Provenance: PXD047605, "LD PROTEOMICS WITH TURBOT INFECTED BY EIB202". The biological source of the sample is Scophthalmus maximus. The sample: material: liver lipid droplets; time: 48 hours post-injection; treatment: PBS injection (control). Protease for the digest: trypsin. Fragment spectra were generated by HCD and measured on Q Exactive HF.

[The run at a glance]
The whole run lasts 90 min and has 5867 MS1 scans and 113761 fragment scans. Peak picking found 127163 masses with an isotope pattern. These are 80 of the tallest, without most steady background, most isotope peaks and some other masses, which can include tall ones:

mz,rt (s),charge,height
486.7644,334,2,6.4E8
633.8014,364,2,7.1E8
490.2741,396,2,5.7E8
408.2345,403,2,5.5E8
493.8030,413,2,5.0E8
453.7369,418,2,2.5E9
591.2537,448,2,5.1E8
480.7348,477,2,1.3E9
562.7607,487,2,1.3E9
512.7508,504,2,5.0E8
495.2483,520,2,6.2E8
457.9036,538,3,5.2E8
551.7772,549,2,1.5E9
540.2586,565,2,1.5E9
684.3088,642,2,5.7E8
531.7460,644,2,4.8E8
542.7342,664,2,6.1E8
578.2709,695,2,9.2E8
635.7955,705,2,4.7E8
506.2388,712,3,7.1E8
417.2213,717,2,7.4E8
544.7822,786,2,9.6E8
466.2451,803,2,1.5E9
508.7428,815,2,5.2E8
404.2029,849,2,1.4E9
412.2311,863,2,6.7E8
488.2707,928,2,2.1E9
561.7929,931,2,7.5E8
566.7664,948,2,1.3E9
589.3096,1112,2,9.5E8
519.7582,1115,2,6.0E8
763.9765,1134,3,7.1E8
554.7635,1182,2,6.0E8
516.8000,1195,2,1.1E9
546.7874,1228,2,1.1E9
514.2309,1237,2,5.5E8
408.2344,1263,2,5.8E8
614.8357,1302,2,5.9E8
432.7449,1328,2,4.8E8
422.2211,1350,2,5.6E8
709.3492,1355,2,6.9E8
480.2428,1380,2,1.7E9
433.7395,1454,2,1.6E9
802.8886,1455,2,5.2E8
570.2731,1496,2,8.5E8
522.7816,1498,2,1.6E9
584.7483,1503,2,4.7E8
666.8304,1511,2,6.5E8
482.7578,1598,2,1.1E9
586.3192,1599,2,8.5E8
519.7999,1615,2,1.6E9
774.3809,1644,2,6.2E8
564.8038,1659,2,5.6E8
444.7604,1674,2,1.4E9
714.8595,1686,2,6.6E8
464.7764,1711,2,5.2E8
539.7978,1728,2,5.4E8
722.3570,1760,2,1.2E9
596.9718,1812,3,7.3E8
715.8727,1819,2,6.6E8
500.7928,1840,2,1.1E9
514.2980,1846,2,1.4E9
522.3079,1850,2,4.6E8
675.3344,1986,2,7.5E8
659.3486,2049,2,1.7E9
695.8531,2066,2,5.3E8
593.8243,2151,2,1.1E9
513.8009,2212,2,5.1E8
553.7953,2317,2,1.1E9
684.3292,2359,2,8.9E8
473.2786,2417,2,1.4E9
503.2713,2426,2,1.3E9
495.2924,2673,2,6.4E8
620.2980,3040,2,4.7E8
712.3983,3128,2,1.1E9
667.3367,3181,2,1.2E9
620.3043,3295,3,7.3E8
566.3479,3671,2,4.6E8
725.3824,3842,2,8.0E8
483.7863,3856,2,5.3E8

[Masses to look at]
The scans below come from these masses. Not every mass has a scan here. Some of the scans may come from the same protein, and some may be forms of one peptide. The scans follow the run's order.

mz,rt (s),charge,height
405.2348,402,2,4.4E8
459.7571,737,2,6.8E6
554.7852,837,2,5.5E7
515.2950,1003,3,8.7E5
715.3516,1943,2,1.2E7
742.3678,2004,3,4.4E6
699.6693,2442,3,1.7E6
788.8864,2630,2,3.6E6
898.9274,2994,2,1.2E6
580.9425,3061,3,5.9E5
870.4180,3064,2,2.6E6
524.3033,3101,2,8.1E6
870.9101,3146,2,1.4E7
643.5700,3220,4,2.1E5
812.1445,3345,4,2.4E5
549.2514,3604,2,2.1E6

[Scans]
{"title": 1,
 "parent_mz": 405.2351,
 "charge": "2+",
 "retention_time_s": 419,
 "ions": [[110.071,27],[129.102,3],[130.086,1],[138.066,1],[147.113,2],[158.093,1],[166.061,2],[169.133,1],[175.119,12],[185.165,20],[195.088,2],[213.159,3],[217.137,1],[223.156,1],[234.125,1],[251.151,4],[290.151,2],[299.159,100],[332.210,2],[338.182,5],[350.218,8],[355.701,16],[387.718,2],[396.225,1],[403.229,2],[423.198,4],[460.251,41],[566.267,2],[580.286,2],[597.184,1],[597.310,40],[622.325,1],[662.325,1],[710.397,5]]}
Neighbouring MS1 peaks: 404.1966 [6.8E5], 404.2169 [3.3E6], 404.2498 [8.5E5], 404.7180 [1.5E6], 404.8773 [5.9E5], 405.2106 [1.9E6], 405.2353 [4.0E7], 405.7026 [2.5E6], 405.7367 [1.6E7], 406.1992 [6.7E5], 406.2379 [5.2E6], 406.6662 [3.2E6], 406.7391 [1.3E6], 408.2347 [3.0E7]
Interpreted peaks:
mz,ion
110.07,imm(H)
158.09,y1-NH3
175.12,y1
185.17,a2
195.09,int HG
213.16,b2
223.16,int LH-CO
251.15,int LH
299.16,y5(2+)
332.21,b3-H2O
350.22,b3
355.70,y6(2+)
396.23,precursor-H2O(2+)
403.23,y3
423.20,int HGLD
460.25,y4
580.29,y5-NH3
597.31,y5
710.40,y6
Candidates:
1) VLHGLDR, 99%

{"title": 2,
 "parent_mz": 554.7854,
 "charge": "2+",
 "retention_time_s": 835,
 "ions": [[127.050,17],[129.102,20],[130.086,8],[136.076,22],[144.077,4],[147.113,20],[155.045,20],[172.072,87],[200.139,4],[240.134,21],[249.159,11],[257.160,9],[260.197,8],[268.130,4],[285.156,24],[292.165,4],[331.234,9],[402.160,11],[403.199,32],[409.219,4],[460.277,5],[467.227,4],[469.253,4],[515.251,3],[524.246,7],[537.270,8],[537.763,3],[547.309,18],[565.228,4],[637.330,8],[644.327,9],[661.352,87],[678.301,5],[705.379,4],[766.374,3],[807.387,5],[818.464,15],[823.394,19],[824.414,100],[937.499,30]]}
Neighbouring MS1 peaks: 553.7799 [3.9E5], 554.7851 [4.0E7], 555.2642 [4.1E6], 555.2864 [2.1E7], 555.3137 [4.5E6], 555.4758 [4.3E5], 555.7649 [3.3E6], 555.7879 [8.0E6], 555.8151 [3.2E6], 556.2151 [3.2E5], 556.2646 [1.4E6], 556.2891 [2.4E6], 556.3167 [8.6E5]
Interpreted peaks:
mz,ion
129.10,y1-H2O
130.09,y1-NH3
136.08,imm(Y)
144.08,a2
147.11,y1
155.05,b2-NH3
172.07,b2
257.16,a3
260.20,y2
268.13,b3-NH3
285.16,b3
331.23,y3
402.16,int NSEA
460.28,y4
469.25,y8(2+)
547.31,y5
644.33,y6-NH3
661.35,y6
807.39,y7-NH3
824.41,y7
937.50,y8
Candidates:
1) GNLYNSEAIK, 99%

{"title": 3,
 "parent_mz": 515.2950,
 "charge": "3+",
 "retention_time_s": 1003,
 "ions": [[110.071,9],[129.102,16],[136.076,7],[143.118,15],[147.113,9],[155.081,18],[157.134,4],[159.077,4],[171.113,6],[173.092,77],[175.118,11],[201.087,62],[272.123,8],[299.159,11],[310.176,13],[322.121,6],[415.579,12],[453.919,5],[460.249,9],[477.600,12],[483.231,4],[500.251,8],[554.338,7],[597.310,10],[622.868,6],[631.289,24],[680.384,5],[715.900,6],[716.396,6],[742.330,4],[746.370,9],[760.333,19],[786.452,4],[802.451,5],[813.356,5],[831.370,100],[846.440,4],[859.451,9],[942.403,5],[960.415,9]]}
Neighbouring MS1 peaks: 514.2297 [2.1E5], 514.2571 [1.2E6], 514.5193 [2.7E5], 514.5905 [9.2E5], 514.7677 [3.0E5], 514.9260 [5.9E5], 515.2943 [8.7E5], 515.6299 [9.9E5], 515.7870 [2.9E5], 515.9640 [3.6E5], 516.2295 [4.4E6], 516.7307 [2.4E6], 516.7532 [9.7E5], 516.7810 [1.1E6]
Compared with scan 1, the neutral mass is about 734.41 Da heavier. The peaks in common include scan 1's y1, y4, y5 and y5(2+).
Interpreted peaks:
mz,ion
110.07,imm(H)
157.13,a2
175.12,y1
299.16,y5(2+)
415.58,y11(3+)
453.92,y12(3+)
460.25,y4
477.60,y13(3+)
554.34,y10(2+)
597.31,y5
622.87,y11(2+)
680.38,y12(2+)
715.90,y13(2+)
716.40,y13(2+) iso1
Candidates:
1) IADHGIKVLHGLDR, 90%

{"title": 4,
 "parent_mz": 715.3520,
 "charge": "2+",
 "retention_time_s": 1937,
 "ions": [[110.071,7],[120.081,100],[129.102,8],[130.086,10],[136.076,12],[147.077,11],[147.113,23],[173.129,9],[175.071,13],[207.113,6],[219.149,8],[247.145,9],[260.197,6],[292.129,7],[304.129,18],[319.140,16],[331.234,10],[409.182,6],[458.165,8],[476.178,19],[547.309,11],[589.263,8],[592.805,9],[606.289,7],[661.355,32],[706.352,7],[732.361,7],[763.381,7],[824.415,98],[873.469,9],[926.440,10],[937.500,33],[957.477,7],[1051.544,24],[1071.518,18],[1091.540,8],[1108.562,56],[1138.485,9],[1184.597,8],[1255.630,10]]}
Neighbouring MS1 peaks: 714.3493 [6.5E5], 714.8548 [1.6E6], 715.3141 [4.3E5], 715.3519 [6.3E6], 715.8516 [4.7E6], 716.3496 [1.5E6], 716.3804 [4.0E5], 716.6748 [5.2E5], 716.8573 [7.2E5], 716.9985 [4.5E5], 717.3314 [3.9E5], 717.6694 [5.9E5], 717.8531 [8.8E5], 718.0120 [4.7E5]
Compared with scan 2, this peptide measures about 321.13 Da heavier. Shared peaks include scan 2's y1, y2, y3, y5, y6, y7 and y8. Moved by the same mass: that scan's b3 to 606.29 (b6 here).
Interpreted peaks:
mz,ion
120.08,imm(F)
129.10,y1-H2O
130.09,y1-NH3
136.08,imm(Y)
147.08,a2
147.11,y1
175.07,b2
260.20,y2
292.13,int SFG
304.13,b3-H2O
319.14,int FGN
331.23,y3
476.18,b5-NH3
547.31,y5
589.26,b6-NH3
606.29,b6
661.36,y6
706.35,precursor-H2O(2+)
824.42,y7
937.50,y8
1051.54,y9
1091.54,y10-NH3
1108.56,y10
1255.63,y11
Candidates:
1) SSFGNLYNSEAIK, 99%

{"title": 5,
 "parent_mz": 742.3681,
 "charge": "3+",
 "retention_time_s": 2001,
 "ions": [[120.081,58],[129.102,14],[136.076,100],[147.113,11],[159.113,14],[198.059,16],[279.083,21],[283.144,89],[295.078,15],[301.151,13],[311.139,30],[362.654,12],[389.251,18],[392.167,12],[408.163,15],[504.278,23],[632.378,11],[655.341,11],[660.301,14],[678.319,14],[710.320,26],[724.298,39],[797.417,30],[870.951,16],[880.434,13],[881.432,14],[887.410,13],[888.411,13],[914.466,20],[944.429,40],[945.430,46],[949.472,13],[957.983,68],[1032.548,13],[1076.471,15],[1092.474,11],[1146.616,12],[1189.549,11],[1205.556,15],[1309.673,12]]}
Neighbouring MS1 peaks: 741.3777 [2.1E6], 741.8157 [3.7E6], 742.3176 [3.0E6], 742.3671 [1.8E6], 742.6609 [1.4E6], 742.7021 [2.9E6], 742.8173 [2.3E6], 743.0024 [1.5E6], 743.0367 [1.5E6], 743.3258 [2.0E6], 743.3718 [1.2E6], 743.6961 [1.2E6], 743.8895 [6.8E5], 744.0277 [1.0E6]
Interpreted peaks:
mz,ion
120.08,imm(F)
129.10,y1-H2O
136.08,imm(Y)
147.11,y1
283.14,a2
311.14,b2
389.25,y3
504.28,y4
632.38,y5
655.34,y11(2+)
797.42,y14(2+)
870.95,y15(2+)
914.47,y16(2+)
949.47,y17-NH3(2+)
957.98,y17(2+)
1146.62,y10
1309.67,y11
Candidates:
1) YFSSFGNLYNSEAIKN(deam)NKK, 95%

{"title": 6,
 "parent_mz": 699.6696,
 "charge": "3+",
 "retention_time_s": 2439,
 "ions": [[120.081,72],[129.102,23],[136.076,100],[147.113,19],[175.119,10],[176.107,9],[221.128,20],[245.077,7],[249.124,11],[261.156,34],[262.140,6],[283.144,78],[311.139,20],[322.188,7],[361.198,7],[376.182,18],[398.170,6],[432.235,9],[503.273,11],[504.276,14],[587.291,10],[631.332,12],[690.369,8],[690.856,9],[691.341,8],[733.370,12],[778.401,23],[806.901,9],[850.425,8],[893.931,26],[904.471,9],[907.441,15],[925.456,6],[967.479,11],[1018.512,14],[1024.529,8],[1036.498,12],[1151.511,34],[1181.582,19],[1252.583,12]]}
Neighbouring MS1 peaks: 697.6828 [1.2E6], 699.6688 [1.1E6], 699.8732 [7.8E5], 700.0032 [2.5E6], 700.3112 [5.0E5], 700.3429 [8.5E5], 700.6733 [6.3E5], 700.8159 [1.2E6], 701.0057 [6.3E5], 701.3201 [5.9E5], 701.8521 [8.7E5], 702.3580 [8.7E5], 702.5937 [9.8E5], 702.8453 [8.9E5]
Relative to scan 5, this peptide measures about 128.10 Da lighter. Recurring here: that scan's b2 and y1. Moved by the same mass: scan 5's y3 to 261.16 (y2 here), y4 to 376.18 (y3 here), y5 to 504.28 (y4 here), y10 to 1018.51 (y9 here), y11 to 1181.58 (y10 here).
Interpreted peaks:
mz,ion
120.08,imm(F)
129.10,y1-H2O
136.08,imm(Y)
147.11,y1
261.16,y2
283.14,a2
311.14,b2
376.18,y3
398.17,b3
504.28,y4
733.37,y13(2+)
806.90,y14(2+)
850.43,y15(2+)
893.93,y16(2+)
904.47,y8
1018.51,y9
1181.58,y10
Candidates:
1) YFSSFGNLYNSEAIKN(deam)NK, 55%
2) YFSSFGNLYNSEAIKNN(deam)K, 45%
The doubt is over which residue is modified.

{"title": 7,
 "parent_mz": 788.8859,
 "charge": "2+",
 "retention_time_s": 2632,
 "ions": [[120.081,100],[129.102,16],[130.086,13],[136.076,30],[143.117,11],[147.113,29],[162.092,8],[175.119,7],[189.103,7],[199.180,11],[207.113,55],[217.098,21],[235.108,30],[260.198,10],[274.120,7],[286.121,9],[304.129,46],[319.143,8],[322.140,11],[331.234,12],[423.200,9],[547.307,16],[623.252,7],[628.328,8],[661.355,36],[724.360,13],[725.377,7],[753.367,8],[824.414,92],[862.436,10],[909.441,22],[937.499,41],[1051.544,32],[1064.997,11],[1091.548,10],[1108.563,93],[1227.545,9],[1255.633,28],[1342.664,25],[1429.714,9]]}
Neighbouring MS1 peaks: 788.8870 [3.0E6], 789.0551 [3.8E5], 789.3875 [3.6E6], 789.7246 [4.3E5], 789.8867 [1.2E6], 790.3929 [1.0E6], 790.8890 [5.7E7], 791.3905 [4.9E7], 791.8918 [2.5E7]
Compared with scan 4, the neutral mass is about 147.07 Da heavier. Shared peaks include that scan's y3, y5, y6, y7, y8, y9, y10 and y11. Shifted by that mass: that scan's b2 to 322.14 (b3 here).
Interpreted peaks:
mz,ion
120.08,imm(F)
129.10,y1-H2O
130.09,y1-NH3
136.08,imm(Y)
147.11,y1
207.11,a2
217.10,b2-H2O
235.11,b2
260.20,y2
304.13,b3-H2O
319.14,int FGN
322.14,b3
331.23,y3
547.31,y5
623.25,b6-NH3
661.36,y6
824.41,y7
937.50,y8
1051.54,y9
1091.55,y10-NH3
1108.56,y10
1255.63,y11
1342.66,y12
Candidates:
1) FSSFGNLYNSEAIK, 99%

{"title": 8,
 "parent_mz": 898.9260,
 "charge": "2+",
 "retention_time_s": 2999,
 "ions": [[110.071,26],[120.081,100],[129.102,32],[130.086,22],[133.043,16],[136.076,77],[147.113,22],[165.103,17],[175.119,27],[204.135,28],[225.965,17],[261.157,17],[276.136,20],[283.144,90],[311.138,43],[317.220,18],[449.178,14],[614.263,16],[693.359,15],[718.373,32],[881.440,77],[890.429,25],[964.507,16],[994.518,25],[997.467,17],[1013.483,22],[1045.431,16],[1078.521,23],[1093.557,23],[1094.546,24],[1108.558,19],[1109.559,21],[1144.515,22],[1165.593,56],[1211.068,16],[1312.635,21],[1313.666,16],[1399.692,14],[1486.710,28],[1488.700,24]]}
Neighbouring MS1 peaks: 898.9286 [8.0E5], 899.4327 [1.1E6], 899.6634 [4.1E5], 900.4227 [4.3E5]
Compared with scan 5, this peptide measures about 428.25 Da lighter. The peaks in common include that scan's b2 and y1. Shifted by that mass: that scan's y10 to 718.37 (y6 here), y11 to 881.44 (y7 here).
Interpreted peaks:
mz,ion
120.08,imm(F)
129.10,y1-H2O
130.09,y1-NH3
136.08,imm(Y)
147.11,y1
283.14,a2
311.14,b2
614.26,b5-H2O
718.37,y6
881.44,y7
890.43,precursor-NH3(2+)
994.52,y8
1108.56,y9
1109.56,y9 iso1
1165.59,y10
1312.64,y11
1399.69,y12
1486.71,y13
Candidates:
1) YFSSFGNLYNSE(cam)AIK, 55%
2) another sequence or form, 45%

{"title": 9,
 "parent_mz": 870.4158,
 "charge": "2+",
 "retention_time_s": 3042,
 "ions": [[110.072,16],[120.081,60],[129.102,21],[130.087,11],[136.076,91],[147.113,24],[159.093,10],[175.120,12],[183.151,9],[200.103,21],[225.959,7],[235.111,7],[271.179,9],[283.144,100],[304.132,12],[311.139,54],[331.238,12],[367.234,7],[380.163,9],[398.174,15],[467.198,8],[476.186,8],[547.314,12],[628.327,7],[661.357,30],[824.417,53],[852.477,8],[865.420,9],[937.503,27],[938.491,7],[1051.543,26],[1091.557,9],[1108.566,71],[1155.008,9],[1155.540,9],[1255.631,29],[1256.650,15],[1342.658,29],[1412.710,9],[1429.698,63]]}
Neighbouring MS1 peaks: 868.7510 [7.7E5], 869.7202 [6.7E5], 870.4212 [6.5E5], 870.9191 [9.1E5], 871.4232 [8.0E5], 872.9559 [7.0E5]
Against scan 7, this peptide measures about 163.06 Da heavier. Shared peaks include that scan's y5, y6, y7, y8, y9, y10, y11 and y12. Shifted by that mass: that scan's b2 to 398.17 (b3 here).
Interpreted peaks:
mz,ion
120.08,imm(F)
129.10,y1-H2O
130.09,y1-NH3
136.08,imm(Y)
147.11,y1
283.14,a2
311.14,b2
331.24,y3
380.16,b3-H2O
398.17,b3
467.20,b4-H2O
547.31,y5
628.33,y11(2+)
661.36,y6
824.42,y7
937.50,y8
1051.54,y9
1091.56,y10-NH3
1108.57,y10
1255.63,y11
1342.66,y12
1429.70,y13
Candidates:
1) YFSSFGNLYNSEAIK, 99%

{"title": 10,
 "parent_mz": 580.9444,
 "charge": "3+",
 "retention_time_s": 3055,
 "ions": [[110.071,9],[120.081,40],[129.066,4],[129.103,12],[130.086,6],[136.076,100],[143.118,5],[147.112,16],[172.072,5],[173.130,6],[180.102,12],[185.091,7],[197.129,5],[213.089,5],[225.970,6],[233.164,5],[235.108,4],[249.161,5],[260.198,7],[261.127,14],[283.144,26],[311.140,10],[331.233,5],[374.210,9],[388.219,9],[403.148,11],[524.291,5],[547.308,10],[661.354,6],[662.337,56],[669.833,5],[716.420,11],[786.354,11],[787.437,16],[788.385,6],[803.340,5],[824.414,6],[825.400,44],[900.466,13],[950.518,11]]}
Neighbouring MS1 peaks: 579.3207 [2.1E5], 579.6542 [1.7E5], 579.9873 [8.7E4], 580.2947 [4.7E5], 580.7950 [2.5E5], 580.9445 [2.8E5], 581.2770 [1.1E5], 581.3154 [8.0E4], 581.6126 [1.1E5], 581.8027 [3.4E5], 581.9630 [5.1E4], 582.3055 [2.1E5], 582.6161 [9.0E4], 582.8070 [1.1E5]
Against scan 9, the neutral mass is about 0.99 Da heavier. Recurring here: scan 9's b2, y1, y3 and y5. Shifted by that mass: that scan's y6 to 662.34, y7 to 825.40.
Interpreted peaks:
mz,ion
120.08,imm(F)
129.10,y1-H2O
130.09,y1-NH3
136.08,imm(Y)
147.11,y1
172.07,int GN
235.11,int FS
260.20,y2
283.14,a2
311.14,b2
331.23,y3
403.15,int N(deam)SEA
547.31,y5
662.34,y6
803.34,b7
825.40,y7
Candidates:
1) YFSSFGNLYN(deam)SEAIK, 90%

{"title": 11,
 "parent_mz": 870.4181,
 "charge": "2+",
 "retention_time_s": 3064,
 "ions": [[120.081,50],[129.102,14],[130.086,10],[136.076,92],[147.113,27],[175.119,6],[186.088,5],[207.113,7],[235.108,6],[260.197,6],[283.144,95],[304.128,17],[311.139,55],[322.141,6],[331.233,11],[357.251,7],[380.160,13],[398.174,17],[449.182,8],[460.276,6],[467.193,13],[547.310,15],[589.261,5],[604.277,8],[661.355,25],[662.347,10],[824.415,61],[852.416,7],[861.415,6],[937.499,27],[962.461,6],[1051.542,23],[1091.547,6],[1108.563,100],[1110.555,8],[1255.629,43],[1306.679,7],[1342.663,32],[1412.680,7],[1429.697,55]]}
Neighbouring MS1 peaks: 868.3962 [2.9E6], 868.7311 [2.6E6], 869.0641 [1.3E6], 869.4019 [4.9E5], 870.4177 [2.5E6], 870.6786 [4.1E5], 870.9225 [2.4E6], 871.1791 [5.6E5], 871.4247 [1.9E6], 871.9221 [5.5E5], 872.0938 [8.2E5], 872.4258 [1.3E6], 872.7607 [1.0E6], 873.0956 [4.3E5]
The same precursor as scan 9 and at about the same time. The peaks in common include scan 9's y6, y7, y8, y9, y10, y11, y12 and y13.
Interpreted peaks:
mz,ion
120.08,imm(F)
129.10,y1-H2O
130.09,y1-NH3
136.08,imm(Y)
147.11,y1
207.11,int FS-CO
235.11,int FS
260.20,y2
283.14,a2
304.13,int FSS-H2O
311.14,b2
322.14,int FSS
331.23,y3
380.16,b3-H2O
398.17,b3
460.28,y4
467.19,b4-H2O
547.31,y5
661.36,y6
824.42,y7
861.42,precursor-H2O(2+)
937.50,y8
1051.54,y9
1108.56,y10
1255.63,y11
1342.66,y12
1412.68,y13-NH3
1429.70,y13
Candidates:
1) YFSSFGNLYNSEAIK, 99%

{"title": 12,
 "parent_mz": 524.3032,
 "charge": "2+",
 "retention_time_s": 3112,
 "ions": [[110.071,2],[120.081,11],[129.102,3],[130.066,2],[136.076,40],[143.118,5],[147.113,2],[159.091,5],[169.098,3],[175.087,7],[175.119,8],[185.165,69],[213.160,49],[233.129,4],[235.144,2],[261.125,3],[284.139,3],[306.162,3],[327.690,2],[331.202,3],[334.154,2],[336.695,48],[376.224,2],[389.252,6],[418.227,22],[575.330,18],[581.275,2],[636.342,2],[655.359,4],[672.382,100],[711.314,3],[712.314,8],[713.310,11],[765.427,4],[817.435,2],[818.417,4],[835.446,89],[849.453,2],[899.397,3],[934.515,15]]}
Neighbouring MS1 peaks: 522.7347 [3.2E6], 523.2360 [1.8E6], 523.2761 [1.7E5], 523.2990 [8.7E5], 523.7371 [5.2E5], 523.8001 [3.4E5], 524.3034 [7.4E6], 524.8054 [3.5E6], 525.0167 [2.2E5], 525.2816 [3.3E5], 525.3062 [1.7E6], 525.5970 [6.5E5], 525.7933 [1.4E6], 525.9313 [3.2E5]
Interpreted peaks:
mz,ion
136.08,imm(Y)
159.09,imm(W)
175.12,y1
185.17,a2
213.16,b2
233.13,int YP-CO
261.13,int YP
284.14,int PW
327.69,y5-H2O(2+)
336.70,y5(2+)
376.22,b3
389.25,y3
418.23,y6(2+)
575.33,y4
655.36,y5-NH3
672.38,y5
817.44,y6-H2O
818.42,y6-NH3
835.45,y6
934.52,y7
Candidates:
1) IVYPWTLR, 99%

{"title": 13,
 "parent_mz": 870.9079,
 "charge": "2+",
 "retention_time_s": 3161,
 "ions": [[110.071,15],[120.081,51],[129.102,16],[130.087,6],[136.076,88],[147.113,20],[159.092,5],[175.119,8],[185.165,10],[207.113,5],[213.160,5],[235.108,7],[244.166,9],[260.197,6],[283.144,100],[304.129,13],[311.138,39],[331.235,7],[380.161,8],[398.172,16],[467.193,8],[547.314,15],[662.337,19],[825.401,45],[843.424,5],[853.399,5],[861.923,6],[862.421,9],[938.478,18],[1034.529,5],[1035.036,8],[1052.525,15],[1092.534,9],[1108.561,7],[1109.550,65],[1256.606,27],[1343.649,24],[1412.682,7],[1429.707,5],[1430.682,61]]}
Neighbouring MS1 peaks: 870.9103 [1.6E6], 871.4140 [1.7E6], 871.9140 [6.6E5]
Same neutral mass as scan 10, at another charge, but 2 min later. Shared peaks include scan 10's b2, y1, y2, y3, y5, y6 and y7.
Interpreted peaks:
mz,ion
120.08,imm(F)
129.10,y1-H2O
130.09,y1-NH3
136.08,imm(Y)
147.11,y1
207.11,int FS-CO
235.11,int FS
260.20,y2
283.14,a2
311.14,b2
331.24,y3
380.16,b3-H2O
398.17,b3
467.19,b4-H2O
547.31,y5
662.34,y6
825.40,y7
938.48,y8
1052.53,y9
1109.55,y10
1256.61,y11
1343.65,y12
1412.68,y13-H2O
1430.68,y13
Candidates:
1) YFSSFGNLYN(deam)SEAIK, 99%

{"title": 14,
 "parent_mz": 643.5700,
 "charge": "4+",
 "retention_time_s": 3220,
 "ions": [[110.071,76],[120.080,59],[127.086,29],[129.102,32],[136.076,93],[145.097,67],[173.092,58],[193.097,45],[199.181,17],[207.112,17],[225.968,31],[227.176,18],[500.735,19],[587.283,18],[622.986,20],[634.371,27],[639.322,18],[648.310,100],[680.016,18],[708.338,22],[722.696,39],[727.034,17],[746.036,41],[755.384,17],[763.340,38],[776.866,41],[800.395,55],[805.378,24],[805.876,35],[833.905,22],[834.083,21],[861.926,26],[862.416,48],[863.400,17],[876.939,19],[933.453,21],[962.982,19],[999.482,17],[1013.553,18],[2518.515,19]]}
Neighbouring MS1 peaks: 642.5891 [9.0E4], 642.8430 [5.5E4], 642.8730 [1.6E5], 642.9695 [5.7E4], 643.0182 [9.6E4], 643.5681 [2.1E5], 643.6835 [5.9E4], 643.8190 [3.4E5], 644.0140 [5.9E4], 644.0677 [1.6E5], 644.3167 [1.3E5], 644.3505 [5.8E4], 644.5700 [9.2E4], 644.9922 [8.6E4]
Interpreted peaks:
mz,ion
110.07,imm(H)
120.08,imm(F)
136.08,imm(Y)
145.10,a2
173.09,b2
199.18,int IL-CO
227.18,int IL
639.32,precursor-NH3(4+)
648.31,y5
708.34,y12(2+)
746.04,y19(3+)
763.34,y6
800.40,y20(3+)
805.38,y13(2+)
805.88,y13(2+) iso1
834.08,y21(3+)
861.93,y14(2+)
862.42,y7
999.48,y8
Candidates:
1) ATYAELSILH(cam)SDTLHVDPDNFR, 25%
2) ATYAE(cam)LSILHSDTLHVDPDNFR, 10%
3) another sequence or form, 65%
The doubt is over which residue is modified.

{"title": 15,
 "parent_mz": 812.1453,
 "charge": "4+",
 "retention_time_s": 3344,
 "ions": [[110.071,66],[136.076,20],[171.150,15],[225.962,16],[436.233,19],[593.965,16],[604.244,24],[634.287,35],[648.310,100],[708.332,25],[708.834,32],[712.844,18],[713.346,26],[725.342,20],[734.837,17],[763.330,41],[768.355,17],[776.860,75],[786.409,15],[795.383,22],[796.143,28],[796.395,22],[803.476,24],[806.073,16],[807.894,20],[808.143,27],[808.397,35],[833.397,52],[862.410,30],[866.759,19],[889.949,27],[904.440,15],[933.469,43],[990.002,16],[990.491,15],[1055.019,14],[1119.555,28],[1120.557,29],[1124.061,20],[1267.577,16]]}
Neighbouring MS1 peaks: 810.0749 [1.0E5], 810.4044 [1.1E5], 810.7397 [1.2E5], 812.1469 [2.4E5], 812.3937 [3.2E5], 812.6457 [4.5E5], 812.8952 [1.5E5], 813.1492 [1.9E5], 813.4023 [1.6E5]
Interpreted peaks:
mz,ion
110.07,imm(H)
136.08,imm(Y)
436.23,y3
604.24,b5
634.29,b11(2+)
648.31,y5
708.33,y12(2+)
708.83,y12(2+) iso1
725.34,b13-H2O(2+)
763.33,y6
768.36,y13-NH3(2+)
776.86,y13(2+)
795.38,b21(3+)
796.14,precursor-CH4SO(4+)
796.40,precursor-CH4SO(4+) iso1
807.89,precursor-NH3(4+)
808.14,precursor-NH3(4+) iso1
808.40,precursor-NH3(4+) iso2
833.40,y14(2+)
862.41,y7
866.76,b23(3+)
889.95,y15(2+)
933.47,y16(2+)
990.00,y17(2+)
1124.06,b20(2+)
1267.58,b11
Candidates:
1) NM(ox)DNIKATYAELSILHSDTLHVDPDNFR, 90%

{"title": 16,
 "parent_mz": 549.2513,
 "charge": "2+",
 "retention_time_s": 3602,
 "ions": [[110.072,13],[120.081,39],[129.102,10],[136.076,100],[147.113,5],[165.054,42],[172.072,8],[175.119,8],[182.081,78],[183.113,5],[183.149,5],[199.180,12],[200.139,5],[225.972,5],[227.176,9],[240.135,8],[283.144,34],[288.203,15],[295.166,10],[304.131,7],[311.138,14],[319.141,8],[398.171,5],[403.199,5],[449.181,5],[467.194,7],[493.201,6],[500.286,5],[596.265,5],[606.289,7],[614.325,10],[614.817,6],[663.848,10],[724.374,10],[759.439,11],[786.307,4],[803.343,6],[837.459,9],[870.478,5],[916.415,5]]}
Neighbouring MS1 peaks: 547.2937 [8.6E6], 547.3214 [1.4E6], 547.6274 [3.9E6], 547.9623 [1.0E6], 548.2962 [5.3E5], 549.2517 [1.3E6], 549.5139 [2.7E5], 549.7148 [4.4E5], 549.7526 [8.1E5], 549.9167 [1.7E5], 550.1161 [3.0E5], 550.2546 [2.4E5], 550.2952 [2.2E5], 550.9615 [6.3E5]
Compared with scan 9, the neutral mass is about 642.33 Da lighter. Recurring here: scan 9's b2 and b3. Shifted by that mass: scan 9's y8 to 295.17 (y2 here).
Interpreted peaks:
mz,ion
120.08,imm(F)
136.08,imm(Y)
172.07,int GN
182.08,y1
283.14,a2
295.17,y2
311.14,b2
319.14,int FGN
398.17,b3
467.19,b4-H2O
596.27,y5-NH3
786.31,b7-NH3
803.34,b7
916.42,b8
Candidates:
1) YFSSFGNLY, 95%

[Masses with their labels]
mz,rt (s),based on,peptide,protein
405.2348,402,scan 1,VLHGLDR,Beta-type globin (A0A2U9CN82)
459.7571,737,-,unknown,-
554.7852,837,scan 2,GNLYNSEAIK,Beta-type globin (A0A2U9CN82)
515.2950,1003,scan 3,IADHGIKVLHGLDR,Beta-type globin (A0A2U9CN82)
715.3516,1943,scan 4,SSFGNLYNSEAIK,Beta-type globin (A0A2U9CN82)
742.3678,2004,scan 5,YFSSFGNLYNSEAIKN(deam)NKK,Beta-type globin (A0A2U9CN82)
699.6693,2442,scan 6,YFSSFGNLYNSEAIKN(deam)NK (site uncertain),Beta-type globin (A0A2U9CN82)
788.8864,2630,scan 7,FSSFGNLYNSEAIK,Beta-type globin (A0A2U9CN82)
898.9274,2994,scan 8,YFSSFGNLYNSE(cam)AIK (uncertain),"Beta-type globin (A0A2U9CN82), if the peptide is right"
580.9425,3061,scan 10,YFSSFGNLYN(deam)SEAIK,Beta-type globin (A0A2U9CN82)
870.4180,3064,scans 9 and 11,YFSSFGNLYNSEAIK,Beta-type globin (A0A2U9CN82)
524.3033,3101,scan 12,IVYPWTLR,Beta-type globin (A0A2U9CN82)
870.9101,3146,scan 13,YFSSFGNLYN(deam)SEAIK,Beta-type globin (A0A2U9CN82)
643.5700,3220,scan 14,ATYAELSILH(cam)SDTLHVDPDNFR (only a guess),"Beta-type globin (A0A2U9CN82), if the peptide is right"
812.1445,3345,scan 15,NM(ox)DNIKATYAELSILHSDTLHVDPDNFR,Beta-type globin (A0A2U9CN82)
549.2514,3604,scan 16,YFSSFGNLY,Beta-type globin (A0A2U9CN82)

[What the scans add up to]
- Scans 1, 2, 3, 4, 5, 6, 7, 9, 10, 11, 12, 13, 15 and 16: 11 peptides of Beta-type globin (SMAX5B_020227, A0A2U9CN82). These scans cover residues 34-74 and 78-105 of its 147 residues. Scans 8 and 14 may belong here too.